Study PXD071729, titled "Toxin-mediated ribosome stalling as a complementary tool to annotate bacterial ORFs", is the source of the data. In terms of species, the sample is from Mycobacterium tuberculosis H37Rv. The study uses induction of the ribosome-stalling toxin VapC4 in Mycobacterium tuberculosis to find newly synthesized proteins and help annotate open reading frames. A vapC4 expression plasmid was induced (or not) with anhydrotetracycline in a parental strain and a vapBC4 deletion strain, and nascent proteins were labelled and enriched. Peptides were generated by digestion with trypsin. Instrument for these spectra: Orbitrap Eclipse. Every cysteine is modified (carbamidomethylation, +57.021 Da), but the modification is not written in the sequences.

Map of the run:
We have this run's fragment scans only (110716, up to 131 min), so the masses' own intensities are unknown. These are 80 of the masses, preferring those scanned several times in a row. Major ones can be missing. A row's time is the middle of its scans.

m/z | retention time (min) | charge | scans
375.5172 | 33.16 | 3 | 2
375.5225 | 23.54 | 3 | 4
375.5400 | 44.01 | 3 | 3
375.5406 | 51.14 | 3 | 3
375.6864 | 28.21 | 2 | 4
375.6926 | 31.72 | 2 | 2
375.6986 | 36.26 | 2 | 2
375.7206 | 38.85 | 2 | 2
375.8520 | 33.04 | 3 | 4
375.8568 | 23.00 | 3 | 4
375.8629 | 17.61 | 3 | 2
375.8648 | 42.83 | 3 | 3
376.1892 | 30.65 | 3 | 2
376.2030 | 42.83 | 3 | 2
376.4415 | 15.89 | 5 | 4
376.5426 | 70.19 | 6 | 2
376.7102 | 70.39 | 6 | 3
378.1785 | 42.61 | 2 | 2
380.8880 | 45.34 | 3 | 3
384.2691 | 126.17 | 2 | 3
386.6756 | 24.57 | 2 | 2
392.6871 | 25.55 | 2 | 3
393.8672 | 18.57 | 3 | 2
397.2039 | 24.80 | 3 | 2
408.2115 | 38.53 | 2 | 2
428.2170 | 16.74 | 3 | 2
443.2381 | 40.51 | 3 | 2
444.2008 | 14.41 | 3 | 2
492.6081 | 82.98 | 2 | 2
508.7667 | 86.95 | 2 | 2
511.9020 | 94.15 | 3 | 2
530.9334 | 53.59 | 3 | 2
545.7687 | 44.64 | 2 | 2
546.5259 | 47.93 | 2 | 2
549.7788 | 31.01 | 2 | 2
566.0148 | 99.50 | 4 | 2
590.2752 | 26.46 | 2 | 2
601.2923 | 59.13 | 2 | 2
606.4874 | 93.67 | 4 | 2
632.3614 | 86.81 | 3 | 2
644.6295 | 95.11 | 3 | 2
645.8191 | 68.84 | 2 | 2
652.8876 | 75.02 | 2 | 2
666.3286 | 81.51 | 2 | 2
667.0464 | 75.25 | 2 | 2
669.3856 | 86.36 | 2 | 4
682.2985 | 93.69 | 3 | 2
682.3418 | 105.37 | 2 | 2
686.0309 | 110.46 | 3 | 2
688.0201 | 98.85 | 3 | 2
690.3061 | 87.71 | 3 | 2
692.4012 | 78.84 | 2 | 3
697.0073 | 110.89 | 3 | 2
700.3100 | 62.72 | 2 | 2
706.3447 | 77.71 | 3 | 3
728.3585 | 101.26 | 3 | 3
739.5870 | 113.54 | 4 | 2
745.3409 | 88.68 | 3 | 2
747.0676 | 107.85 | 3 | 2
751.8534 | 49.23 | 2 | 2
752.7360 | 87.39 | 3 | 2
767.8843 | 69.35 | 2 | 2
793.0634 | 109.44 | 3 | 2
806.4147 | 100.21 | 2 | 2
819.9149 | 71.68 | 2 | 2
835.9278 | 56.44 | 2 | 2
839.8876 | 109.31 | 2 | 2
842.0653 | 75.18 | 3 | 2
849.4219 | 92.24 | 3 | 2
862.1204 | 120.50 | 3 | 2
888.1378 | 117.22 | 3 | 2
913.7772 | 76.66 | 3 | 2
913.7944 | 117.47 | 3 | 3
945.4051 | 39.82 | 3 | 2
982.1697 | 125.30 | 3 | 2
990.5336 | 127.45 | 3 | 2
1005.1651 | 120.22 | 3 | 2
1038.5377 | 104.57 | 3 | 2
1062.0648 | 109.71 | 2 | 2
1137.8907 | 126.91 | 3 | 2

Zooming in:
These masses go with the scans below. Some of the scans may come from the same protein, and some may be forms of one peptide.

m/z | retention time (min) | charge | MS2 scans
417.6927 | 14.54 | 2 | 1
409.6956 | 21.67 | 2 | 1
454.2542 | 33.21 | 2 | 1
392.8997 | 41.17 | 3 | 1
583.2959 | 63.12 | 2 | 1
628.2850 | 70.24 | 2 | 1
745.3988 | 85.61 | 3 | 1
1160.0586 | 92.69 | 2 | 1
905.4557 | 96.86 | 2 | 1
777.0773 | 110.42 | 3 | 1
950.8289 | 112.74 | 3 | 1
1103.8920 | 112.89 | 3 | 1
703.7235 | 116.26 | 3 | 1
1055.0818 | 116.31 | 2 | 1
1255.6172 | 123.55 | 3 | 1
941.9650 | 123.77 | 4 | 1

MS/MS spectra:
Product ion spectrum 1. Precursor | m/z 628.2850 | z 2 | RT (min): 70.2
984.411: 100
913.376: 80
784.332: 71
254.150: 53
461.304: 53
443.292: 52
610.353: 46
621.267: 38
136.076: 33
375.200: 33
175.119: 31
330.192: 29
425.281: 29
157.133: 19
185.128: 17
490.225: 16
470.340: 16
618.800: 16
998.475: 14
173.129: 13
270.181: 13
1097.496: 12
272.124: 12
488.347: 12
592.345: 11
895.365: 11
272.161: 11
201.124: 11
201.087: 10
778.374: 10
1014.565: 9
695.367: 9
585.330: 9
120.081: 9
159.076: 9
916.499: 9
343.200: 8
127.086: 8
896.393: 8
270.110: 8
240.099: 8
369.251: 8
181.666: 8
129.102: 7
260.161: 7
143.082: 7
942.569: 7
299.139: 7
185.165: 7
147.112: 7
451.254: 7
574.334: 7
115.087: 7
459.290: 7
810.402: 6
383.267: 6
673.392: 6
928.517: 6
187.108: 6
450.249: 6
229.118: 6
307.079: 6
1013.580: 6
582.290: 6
First choice: ASLAEYMDAER
Certainty: 99%
From: Aminopeptidase N (pepN, L7N655)
Ions assigned:
984.411 → y8
913.376 → y7
784.332 → y6
254.150 → b3-H2O
621.267 → y5
136.076 → immonium Y
375.200 → y3
175.119 → y1
157.133 → int. LA-CO
185.128 → int. LA
490.225 → y4
173.129 → int. SL-CO
1097.496 → y9
895.365 → y7-H2O
272.161 → b3
201.124 → int. SL
201.087 → int. AE
159.076 → b2
343.200 → b4

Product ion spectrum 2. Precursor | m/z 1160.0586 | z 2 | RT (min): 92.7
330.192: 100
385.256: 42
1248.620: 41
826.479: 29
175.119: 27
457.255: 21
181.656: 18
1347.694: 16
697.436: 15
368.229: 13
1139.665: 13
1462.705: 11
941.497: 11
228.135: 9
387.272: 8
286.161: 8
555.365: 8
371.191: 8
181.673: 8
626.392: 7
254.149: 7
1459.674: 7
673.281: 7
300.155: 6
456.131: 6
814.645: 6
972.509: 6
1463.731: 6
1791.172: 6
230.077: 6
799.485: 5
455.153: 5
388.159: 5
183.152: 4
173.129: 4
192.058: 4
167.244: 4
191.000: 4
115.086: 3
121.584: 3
First choice: ASLNDQDLDVSGYDEAAGIPLR
Certainty: 90%
From: Aminopeptidase N (pepN, L7N655)
Ions assigned:
385.256 → y3
1248.620 → y12
826.479 → y8
175.119 → y1
1347.694 → y13
697.436 → y7
368.229 → y3-NH3
1462.705 → y14
941.497 → y9
228.135 → int. LN
555.365 → y5
626.392 → y6
254.149 → b3-H2O
230.077 → int. ND

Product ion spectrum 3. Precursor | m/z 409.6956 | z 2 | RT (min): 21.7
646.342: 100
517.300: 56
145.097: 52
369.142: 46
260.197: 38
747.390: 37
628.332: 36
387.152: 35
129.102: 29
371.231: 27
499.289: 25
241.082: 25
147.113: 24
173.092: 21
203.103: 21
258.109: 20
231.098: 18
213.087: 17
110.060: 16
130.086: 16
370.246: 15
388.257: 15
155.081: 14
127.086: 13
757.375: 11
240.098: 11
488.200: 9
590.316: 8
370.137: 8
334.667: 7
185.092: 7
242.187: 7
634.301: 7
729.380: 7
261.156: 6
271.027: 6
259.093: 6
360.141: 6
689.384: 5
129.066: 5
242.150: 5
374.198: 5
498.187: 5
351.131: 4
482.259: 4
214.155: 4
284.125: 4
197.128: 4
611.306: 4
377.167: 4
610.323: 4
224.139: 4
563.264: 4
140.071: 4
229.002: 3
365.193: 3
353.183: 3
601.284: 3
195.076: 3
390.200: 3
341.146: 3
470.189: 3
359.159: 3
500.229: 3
First choice: SPAQMER
Certainty: 80%
Close rivals: something unlisted [20%]
From: Probable uroporphyrin-III C-methyltransferase HemD (Uroporphyrinogen III methylase) (Urogen III methylase) (SUMT) (Urogen III methylase) (UROM) (hemD, Q6MX34), if the peptide is right
Ions assigned:
185.092 → b2
634.301 → y5
563.264 → y4
Probably mixed in: KVSIEGGK (2+, m/z 409.24): y1 147.113, y3 261.156, y4 390.200, y6 590.316, y7 689.384

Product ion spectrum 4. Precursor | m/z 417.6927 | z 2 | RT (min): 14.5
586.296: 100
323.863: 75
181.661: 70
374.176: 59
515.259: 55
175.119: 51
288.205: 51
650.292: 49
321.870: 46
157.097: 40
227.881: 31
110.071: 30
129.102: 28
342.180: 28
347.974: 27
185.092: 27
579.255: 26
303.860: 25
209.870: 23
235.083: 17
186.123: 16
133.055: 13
First choice: SPAQM[Oxidation]ER
Certainty: 99%
From: Probable uroporphyrin-III C-methyltransferase HemD (Uroporphyrinogen III methylase) (Urogen III methylase) (SUMT) (Urogen III methylase) (UROM) (hemD, Q6MX34)
Ions assigned:
586.296 → y5-CH4SO
374.176 → y6^2+
515.259 → y4-CH4SO
175.119 → y1
650.292 → y5
157.097 → a2
185.092 → b2
579.255 → y4

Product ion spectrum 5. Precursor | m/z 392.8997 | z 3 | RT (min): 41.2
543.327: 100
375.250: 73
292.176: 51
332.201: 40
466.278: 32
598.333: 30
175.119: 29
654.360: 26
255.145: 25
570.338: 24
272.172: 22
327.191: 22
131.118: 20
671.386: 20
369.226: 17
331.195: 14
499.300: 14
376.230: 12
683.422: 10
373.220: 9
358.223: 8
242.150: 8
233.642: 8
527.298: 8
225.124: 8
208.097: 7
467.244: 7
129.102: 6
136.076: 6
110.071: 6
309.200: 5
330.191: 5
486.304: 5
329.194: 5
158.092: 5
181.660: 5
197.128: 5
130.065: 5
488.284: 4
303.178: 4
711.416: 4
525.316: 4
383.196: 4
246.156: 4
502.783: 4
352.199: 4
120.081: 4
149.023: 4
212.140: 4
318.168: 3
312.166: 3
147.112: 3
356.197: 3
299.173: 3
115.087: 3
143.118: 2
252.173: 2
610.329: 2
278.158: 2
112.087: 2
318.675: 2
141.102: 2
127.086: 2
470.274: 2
First choice: LRAEGALPPPR
Certainty: 99%
From: Probable uroporphyrin-III C-methyltransferase HemD (Uroporphyrinogen III methylase) (Urogen III methylase) (SUMT) (Urogen III methylase) (UROM) (hemD, Q6MX34)
Ions assigned:
466.278 → y4
598.333 → b6
175.119 → y1
255.145 → y2-NH3
570.338 → a6
272.172 → y2
369.226 → y3
499.300 → a5
683.422 → a7
242.150 → int. GAL
233.642 → y4^2+
527.298 → b5
158.092 → y1-NH3
711.416 → b7
352.199 → y3-NH3
112.087 → immonium R-NH3
127.086 → b2-NH3^2+
470.274 → b4

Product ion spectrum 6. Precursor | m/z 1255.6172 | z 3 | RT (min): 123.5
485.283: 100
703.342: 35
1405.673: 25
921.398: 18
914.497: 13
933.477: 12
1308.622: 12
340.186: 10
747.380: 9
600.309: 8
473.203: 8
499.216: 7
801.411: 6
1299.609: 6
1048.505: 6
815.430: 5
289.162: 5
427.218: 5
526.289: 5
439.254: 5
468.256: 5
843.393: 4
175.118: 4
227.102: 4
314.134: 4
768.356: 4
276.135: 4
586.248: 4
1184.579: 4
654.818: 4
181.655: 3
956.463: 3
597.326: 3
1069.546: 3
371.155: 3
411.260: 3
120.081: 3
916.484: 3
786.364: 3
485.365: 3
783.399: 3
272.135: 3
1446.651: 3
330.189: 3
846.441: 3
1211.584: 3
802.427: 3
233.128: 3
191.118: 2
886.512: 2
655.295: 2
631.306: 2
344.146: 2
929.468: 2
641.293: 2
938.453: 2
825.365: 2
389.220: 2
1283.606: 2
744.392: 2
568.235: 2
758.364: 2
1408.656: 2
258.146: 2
First choice: AFGISPELVPSGEQSSLGLLDDFPPYDSVFDPVNR
Certainty: 90%
From: Probable uroporphyrin-III C-methyltransferase HemD (Uroporphyrinogen III methylase) (Urogen III methylase) (SUMT) (Urogen III methylase) (UROM) (hemD, Q6MX34)
Ions assigned:
485.283 → y4
703.342 → y12^2+
1405.673 → y12
914.497 → b9
933.477 → y8
1308.622 → y11
340.186 → int. PEL
747.380 → y6
600.309 → y5
473.203 → int. PPYD
499.216 → int. PSGEQ
1048.505 → y9
815.430 → b8
289.162 → y2
427.218 → int. ISPE
439.254 → int. PELV
468.256 → y4-NH3
175.118 → y1
227.102 → int. PE
314.134 → int. SPE
768.356 → y13-NH3^2+
276.135 → b3
586.248 → int. PSGEQS
654.818 → y11^2+
371.155 → int. PSGE
120.081 → immonium F
272.135 → y2-NH3
846.441 → y7
191.118 → a2
344.146 → int. LDD
389.220 → b4
258.146 → int. GIS

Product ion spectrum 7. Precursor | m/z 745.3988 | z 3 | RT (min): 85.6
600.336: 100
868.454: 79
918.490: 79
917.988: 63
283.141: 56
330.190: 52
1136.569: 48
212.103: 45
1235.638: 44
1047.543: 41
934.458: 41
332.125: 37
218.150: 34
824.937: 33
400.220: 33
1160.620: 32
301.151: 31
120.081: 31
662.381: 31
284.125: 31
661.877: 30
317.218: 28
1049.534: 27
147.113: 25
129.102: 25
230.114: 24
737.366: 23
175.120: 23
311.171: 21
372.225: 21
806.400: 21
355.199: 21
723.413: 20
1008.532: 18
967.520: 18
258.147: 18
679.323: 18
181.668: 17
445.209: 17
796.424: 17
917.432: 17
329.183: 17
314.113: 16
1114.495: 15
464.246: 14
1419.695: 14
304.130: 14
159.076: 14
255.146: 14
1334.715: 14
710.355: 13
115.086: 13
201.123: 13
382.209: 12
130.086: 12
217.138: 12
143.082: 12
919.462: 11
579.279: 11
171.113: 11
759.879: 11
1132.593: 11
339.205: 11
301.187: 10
First choice: AASAVVSGGPDIRPALGDPADVAK
Certainty: 99%
From: Probable uroporphyrin-III C-methyltransferase HemD (Uroporphyrinogen III methylase) (Urogen III methylase) (SUMT) (Urogen III methylase) (UROM) (hemD, Q6MX34)
Ions assigned:
600.336 → y6
868.454 → y18^2+
918.490 → y19^2+ iso1
917.988 → y19^2+
283.141 → b4-H2O
212.103 → b3-H2O
218.150 → y2
824.937 → y17^2+
400.220 → b5
301.151 → b4
662.381 → y13^2+ iso1
284.125 → int. DPA
661.877 → y13^2+
317.218 → y3
147.113 → y1
129.102 → y1-H2O
230.114 → b3
372.225 → a5
967.520 → y20^2+
258.147 → int. SAV
796.424 → y16^2+
329.183 → int. ASAV
159.076 → int. AS
115.086 → a2
201.123 → y2-NH3
382.209 → b5-H2O
130.086 → y1-NH3
143.082 → b2
171.113 → int. AV
339.205 → int. PALG

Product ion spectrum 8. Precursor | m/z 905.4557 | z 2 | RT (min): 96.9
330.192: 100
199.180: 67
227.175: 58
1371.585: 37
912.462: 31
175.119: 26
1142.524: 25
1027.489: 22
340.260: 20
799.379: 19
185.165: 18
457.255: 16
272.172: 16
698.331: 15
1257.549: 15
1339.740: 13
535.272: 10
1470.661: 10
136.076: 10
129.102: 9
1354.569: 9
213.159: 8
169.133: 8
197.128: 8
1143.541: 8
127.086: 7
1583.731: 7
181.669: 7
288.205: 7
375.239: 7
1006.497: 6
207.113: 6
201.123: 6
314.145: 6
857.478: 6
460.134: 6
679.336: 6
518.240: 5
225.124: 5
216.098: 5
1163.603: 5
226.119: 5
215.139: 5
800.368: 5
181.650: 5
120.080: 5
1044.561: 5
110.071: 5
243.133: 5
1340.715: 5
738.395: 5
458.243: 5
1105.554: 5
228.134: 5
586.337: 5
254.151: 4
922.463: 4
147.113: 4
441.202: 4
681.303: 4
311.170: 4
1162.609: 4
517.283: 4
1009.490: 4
First choice: LILVNDDDLTYCSLR
Certainty: 99%
From: Aminopeptidase N (pepN, L7N655)
Ions assigned:
199.180 → a2
227.175 → b2
1371.585 → y11
912.462 → y7
175.119 → y1
1142.524 → y9
1027.489 → y8
340.260 → b3
799.379 → y6
185.165 → int. LV-CO
698.331 → y5
1257.549 → y10
535.272 → y4
1470.661 → y12
136.076 → immonium Y
1354.569 → y11-NH3
213.159 → int. LV
197.128 → int. LT-H2O
1583.731 → y13
288.205 → y2
375.239 → y3
201.123 → int. SL
460.134 → int. NDDD
518.240 → y4-NH3
215.139 → int. LT
681.303 → y5-NH3
1009.490 → y8-H2O

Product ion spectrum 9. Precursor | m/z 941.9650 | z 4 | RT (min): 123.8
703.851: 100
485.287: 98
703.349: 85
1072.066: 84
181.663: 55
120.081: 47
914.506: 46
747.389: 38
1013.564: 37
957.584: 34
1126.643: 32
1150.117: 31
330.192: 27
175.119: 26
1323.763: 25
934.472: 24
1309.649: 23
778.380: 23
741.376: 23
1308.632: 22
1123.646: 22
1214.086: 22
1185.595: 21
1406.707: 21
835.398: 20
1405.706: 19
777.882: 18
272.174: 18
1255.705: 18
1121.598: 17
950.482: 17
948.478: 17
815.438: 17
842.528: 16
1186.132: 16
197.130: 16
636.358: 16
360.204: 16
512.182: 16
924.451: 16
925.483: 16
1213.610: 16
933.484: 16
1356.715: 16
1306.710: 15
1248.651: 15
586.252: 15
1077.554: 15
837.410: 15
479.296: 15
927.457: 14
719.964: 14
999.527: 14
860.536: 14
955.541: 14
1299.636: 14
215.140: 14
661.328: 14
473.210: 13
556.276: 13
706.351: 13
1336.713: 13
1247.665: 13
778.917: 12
Same neutral mass as scan 6, at another charge and at about the same time. Shared peaks include that scan's b8, b9, y1, y4, y6, y8, y11 and y12^2+.
First choice: AFGISPELVPSGEQSSLGLLDDFPPYDSVFDPVNR
Certainty: 60%
Close rivals: something unlisted [40%]
From: Probable uroporphyrin-III C-methyltransferase HemD (Uroporphyrinogen III methylase) (Urogen III methylase) (SUMT) (Urogen III methylase) (UROM) (hemD, Q6MX34), if the peptide is right
Ions assigned:
703.851 → y12^2+ iso1
485.287 → y4
703.349 → y12^2+
120.081 → immonium F
914.506 → b9
747.389 → y6
175.119 → y1
1308.632 → y11
1406.707 → y12 iso1
1405.706 → y12
815.438 → b8
933.484 → y8
586.252 → int. PSGEQS
473.210 → int. PPYD

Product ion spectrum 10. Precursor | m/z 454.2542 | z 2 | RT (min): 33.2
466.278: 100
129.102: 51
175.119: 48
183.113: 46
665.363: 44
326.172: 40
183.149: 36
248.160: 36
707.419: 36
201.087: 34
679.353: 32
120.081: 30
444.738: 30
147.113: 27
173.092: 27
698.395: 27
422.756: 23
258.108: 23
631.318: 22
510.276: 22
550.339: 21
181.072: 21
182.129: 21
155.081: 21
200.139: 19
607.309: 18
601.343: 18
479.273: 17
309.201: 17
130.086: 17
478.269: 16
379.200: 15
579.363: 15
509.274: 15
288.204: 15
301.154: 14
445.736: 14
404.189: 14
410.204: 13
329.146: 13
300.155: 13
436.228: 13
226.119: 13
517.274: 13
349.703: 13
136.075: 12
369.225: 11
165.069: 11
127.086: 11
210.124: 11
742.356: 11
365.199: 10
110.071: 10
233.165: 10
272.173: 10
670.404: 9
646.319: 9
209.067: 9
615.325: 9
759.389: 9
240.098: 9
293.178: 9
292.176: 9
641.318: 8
Against scan 5, this peptide measures about 269.18 Da lighter. Shared peaks include scan 5's y1, y2, y3 and y4. Moved by the same mass: scan 5's b4 to 201.087 (b2 here), b5 to 258.108 (b3 here), b6 to 329.146 (b4 here).
First choice: AEGALPPPR
Certainty: 99%
From: Probable uroporphyrin-III C-methyltransferase HemD (Uroporphyrinogen III methylase) (Urogen III methylase) (SUMT) (Urogen III methylase) (UROM) (hemD, Q6MX34)
Ions assigned:
466.278 → y4
175.119 → y1
707.419 → y7
201.087 → b2
173.092 → a2
258.108 → b3
579.363 → y5
445.736 → parent-NH3^2+
329.146 → b4
369.225 → y3
272.173 → y2
240.098 → b3-H2O

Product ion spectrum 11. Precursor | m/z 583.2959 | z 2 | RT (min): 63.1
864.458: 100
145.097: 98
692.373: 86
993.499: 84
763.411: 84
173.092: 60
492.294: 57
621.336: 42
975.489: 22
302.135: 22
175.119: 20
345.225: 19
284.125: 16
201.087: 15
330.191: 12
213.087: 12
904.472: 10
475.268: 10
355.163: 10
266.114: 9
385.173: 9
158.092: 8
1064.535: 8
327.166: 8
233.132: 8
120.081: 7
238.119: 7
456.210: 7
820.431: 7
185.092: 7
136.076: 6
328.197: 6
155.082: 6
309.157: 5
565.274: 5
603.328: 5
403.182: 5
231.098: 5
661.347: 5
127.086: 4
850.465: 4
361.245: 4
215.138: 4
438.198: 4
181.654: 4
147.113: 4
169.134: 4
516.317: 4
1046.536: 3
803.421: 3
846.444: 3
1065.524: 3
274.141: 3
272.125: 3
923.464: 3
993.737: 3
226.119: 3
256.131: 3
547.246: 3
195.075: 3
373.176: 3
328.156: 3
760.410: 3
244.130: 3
First choice: TAETAAEFGLR
Certainty: 99%
From: Probable uroporphyrin-III C-methyltransferase HemD (Uroporphyrinogen III methylase) (Urogen III methylase) (SUMT) (Urogen III methylase) (UROM) (hemD, Q6MX34)
Ions assigned:
864.458 → y8
145.097 → a2
692.373 → y6
993.499 → y9
763.411 → y7
173.092 → b2
492.294 → y4
621.336 → y5
975.489 → y9-H2O
302.135 → b3
175.119 → y1
345.225 → y3
284.125 → b3-H2O
201.087 → int. AE
213.087 → int. ET-H2O
475.268 → y4-NH3
385.173 → b4-H2O
158.092 → y1-NH3
1064.535 → y10
120.081 → immonium F
456.210 → b5-H2O
328.197 → y3-NH3
155.082 → b2-H2O
603.328 → y5-H2O
403.182 → b4
231.098 → int. ET
1046.536 → y10-H2O
846.444 → y8-H2O
274.141 → a3
272.125 → int. AAE
226.119 → int. TAA-H2O
244.130 → int. TAA

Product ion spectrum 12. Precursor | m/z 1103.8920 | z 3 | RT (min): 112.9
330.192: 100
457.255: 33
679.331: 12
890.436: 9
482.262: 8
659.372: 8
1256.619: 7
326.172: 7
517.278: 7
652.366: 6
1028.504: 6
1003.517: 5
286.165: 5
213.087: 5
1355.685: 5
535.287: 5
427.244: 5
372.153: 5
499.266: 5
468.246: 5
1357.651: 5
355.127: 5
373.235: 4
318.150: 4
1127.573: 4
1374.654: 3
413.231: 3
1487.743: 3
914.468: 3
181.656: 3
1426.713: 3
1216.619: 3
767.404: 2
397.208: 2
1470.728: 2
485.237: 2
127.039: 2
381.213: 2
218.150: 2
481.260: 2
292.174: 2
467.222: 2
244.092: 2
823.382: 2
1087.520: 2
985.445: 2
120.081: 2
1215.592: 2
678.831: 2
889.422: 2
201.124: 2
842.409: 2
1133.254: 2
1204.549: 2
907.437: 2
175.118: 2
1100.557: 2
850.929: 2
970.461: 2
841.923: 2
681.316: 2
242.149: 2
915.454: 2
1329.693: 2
First choice: QDQLPSTHPIAADIPDLAAVEVNFDGITYAK
Certainty: 99%
From: Aminopeptidase N (pepN, L7N655)
Ions assigned:
679.331 → b13-NH3^2+
482.262 → y4
1256.619 → y11
326.172 → int. DIP
652.366 → y6
1028.504 → y9
1355.685 → y12
372.153 → b3
468.246 → int. PIAAD
1357.651 → b13-NH3
355.127 → b3-NH3
1127.573 → y10
1374.654 → b13
1487.743 → b14
914.468 → y8
1426.713 → y13
767.404 → y7
397.208 → int. ADIP
1470.728 → b14-NH3
485.237 → b4
381.213 → y3
218.150 → y2
467.222 → b4-H2O
244.092 → b2
120.081 → immonium F
678.831 → b13-H2O^2+
889.422 → b8-H2O
201.124 → y2-NH3
907.437 → b8
242.149 → int. AAV

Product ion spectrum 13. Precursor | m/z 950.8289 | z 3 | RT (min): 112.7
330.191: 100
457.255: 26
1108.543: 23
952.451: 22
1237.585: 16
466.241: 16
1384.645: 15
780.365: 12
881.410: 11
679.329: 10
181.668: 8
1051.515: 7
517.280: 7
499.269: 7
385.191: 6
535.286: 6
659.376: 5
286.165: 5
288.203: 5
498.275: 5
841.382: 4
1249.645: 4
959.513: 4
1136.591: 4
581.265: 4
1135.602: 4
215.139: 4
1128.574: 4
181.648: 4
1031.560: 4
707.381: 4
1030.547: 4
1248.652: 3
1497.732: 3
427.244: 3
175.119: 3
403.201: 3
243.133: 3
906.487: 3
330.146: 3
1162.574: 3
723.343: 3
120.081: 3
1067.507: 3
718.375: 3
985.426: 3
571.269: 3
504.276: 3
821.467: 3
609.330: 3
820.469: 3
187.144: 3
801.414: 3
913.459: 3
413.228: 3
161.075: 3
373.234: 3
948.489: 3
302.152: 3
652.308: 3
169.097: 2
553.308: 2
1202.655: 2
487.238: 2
First choice: HVQTLGALLEGEPAACGLAGLAVDTDLR with an M+3 precursor
Certainty: 90%
From: Aminopeptidase N (pepN, L7N655)
Ions assigned:
466.241 → b4
288.203 → y2
1249.645 → b12 iso1
959.513 → y9
707.381 → b7
1030.547 → y10
1248.652 → b12
175.119 → y1
718.375 → y6
504.276 → y4
821.467 → b8 iso1
820.469 → b8

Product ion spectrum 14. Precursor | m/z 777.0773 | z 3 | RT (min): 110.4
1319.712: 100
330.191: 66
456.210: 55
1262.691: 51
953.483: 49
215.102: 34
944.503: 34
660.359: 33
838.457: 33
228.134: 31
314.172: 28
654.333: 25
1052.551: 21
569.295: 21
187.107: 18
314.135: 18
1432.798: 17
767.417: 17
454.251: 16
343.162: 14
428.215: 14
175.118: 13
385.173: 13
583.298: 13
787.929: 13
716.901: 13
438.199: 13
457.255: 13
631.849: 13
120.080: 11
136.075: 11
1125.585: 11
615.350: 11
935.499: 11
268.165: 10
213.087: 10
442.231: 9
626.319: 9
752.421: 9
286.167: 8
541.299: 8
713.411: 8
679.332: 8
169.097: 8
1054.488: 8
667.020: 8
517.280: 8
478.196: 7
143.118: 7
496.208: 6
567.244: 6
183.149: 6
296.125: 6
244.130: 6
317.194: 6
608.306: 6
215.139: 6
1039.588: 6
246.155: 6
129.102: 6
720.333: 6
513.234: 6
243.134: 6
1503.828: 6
First choice: VDVQPDTAAIGPLVDALAEHAAR
Certainty: 99%
From: Probable uroporphyrin-III C-methyltransferase HemD (Uroporphyrinogen III methylase) (Urogen III methylase) (SUMT) (Urogen III methylase) (UROM) (hemD, Q6MX34)
Ions assigned:
1319.712 → y13
456.210 → int. PDTAA
1262.691 → y12
953.483 → y9
215.102 → b2
944.503 → y19^2+
660.359 → y13^2+
838.457 → y8
228.134 → int. VQ
314.172 → b3
654.333 → y6
1052.551 → y10
569.295 → int. PDTAAI
187.107 → a2
314.135 → int. PDT
1432.798 → y14
767.417 → y7
454.251 → y4
343.162 → int. DVQ
175.118 → y1
385.173 → int. PDTA
583.298 → y5
716.901 → y14^2+
631.849 → y12^2+
935.499 → y19-H2O^2+
268.165 → int. IGP
213.087 → int. PD
442.231 → b4
752.421 → y15^2+
296.125 → int. PDT-H2O
244.130 → int. TAA
317.194 → y3
246.155 → y2
1503.828 → y15

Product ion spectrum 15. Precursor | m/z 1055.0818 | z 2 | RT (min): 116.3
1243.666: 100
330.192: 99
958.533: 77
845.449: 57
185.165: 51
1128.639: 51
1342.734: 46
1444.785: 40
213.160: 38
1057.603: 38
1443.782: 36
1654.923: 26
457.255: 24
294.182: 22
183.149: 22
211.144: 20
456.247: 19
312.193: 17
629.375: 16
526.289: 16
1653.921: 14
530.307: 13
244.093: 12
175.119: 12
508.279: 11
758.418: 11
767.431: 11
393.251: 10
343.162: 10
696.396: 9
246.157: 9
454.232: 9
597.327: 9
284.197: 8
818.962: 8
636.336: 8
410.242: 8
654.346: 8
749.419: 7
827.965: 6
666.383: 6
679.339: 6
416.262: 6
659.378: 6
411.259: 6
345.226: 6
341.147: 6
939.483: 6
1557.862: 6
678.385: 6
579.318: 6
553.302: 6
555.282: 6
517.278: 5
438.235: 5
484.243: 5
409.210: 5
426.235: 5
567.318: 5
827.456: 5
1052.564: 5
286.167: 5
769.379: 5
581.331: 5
First choice: LVAGDPLTVDAVISEVNAVAR
Certainty: 99%
From: Probable uroporphyrin-III C-methyltransferase HemD (Uroporphyrinogen III methylase) (Urogen III methylase) (SUMT) (Urogen III methylase) (UROM) (hemD, Q6MX34)
Ions assigned:
1243.666 → y12
958.533 → y9
845.449 → y8
185.165 → a2
1128.639 → y11
1342.734 → y13
1444.785 → y14 iso1
213.160 → b2
1057.603 → y10
1443.782 → y14
1654.923 → y16 iso1
294.182 → int. PLT-H2O
183.149 → int. PL-CO
211.144 → int. PL
456.247 → b5
312.193 → int. PLT
629.375 → y6
526.289 → int. PLTVD
1653.921 → y16
530.307 → y5
244.093 → int. AGD
175.119 → y1
758.418 → y7
767.431 → b8
343.162 → int. EVN
246.157 → y2
597.327 → int. PLTVDA
284.197 → b3
749.419 → b8-H2O
827.965 → y16^2+ iso1
666.383 → b7
416.262 → y4
411.259 → int. PLTV
345.226 → y3
341.147 → int. AGDP
553.302 → b6
438.235 → b5-H2O
827.456 → y16^2+
1052.564 → b11

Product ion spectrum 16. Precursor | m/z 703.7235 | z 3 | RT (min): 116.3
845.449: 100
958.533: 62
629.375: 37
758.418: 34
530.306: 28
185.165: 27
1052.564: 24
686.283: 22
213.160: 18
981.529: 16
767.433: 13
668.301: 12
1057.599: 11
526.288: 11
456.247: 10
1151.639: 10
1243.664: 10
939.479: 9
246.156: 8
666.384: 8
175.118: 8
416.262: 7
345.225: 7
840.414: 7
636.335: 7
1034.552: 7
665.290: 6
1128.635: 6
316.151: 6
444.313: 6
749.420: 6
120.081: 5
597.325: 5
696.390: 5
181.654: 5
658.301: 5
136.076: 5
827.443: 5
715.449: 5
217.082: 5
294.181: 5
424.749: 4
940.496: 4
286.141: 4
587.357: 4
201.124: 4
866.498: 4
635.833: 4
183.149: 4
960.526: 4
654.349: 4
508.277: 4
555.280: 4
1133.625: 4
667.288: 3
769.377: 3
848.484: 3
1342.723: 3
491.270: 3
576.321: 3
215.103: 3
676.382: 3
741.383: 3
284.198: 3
Same neutral mass as scan 15, in a different charge state and at about the same time. Recurring here: that scan's y6, y7, y8, y9, y10, y11, y12 and y13.
First choice: LVAGDPLTVDAVISEVNAVAR
Certainty: 99%
From: Probable uroporphyrin-III C-methyltransferase HemD (Uroporphyrinogen III methylase) (Urogen III methylase) (SUMT) (Urogen III methylase) (UROM) (hemD, Q6MX34)
Ions assigned:
845.449 → y8
958.533 → y9
629.375 → y6
758.418 → y7
530.306 → y5
185.165 → a2
1052.564 → b11
213.160 → b2
981.529 → b10
767.433 → b8
1057.599 → y10
526.288 → int. PLTVD
456.247 → b5
1151.639 → b12
1243.664 → y12
246.156 → y2
666.384 → b7
175.118 → y1
416.262 → y4
345.225 → y3
1034.552 → b11-H2O
1128.635 → y11
316.151 → int. TVD
749.420 → b8-H2O
597.325 → int. PLTVDA
827.443 → y8-H2O
217.082 → int. SE
940.496 → y19-NH3^2+
286.141 → int. VDA
201.124 → int. TV
866.498 → b9
1133.625 → b12-H2O
848.484 → b9-H2O
1342.723 → y13
215.103 → int. VD
741.383 → y7-NH3
284.198 → b3

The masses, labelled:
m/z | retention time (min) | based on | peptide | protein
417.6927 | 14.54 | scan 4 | SPAQM[Oxidation]ER | hemD
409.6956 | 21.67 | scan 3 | SPAQMER (uncertain) | hemD, if the peptide is right
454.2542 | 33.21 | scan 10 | AEGALPPPR | hemD
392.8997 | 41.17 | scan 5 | LRAEGALPPPR | hemD
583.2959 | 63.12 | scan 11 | TAETAAEFGLR | hemD
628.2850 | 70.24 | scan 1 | ASLAEYMDAER | pepN
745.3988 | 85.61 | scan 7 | AASAVVSGGPDIRPALGDPADVAK | hemD
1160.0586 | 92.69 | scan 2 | ASLNDQDLDVSGYDEAAGIPLR | pepN
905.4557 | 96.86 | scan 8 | LILVNDDDLTYCSLR | pepN
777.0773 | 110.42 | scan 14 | VDVQPDTAAIGPLVDALAEHAAR | hemD
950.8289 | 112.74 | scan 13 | HVQTLGALLEGEPAACGLAGLAVDTDLR with an M+3 precursor | pepN
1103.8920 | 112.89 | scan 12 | QDQLPSTHPIAADIPDLAAVEVNFDGITYAK | pepN
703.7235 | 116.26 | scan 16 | LVAGDPLTVDAVISEVNAVAR | hemD
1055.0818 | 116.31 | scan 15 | LVAGDPLTVDAVISEVNAVAR | hemD
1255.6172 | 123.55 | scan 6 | AFGISPELVPSGEQSSLGLLDDFPPYDSVFDPVNR | hemD
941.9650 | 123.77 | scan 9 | AFGISPELVPSGEQSSLGLLDDFPPYDSVFDPVNR (uncertain) | hemD, if the peptide is right

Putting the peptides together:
- Scans 1, 2, 8, 12 and 13: 5 peptides of Aminopeptidase N (pepN, L7N655). These scans cover residues 69-90, 219-229, 357-387, 531-545 and 667-694 of its 861 residues.
- Scans 4, 5, 6, 7, 10, 11, 14, 15 and 16: 8 peptides of Probable uroporphyrin-III C-methyltransferase HemD (Uroporphyrinogen III methylase) (Urogen III methylase) (SUMT) (Urogen III methylase) (UROM) (hemD, Q6MX34). These scans cover residues 87-110, 125-145, 334-340, 396-430 and 515-559 of its 565 residues. Scans 3 and 9 may belong here too.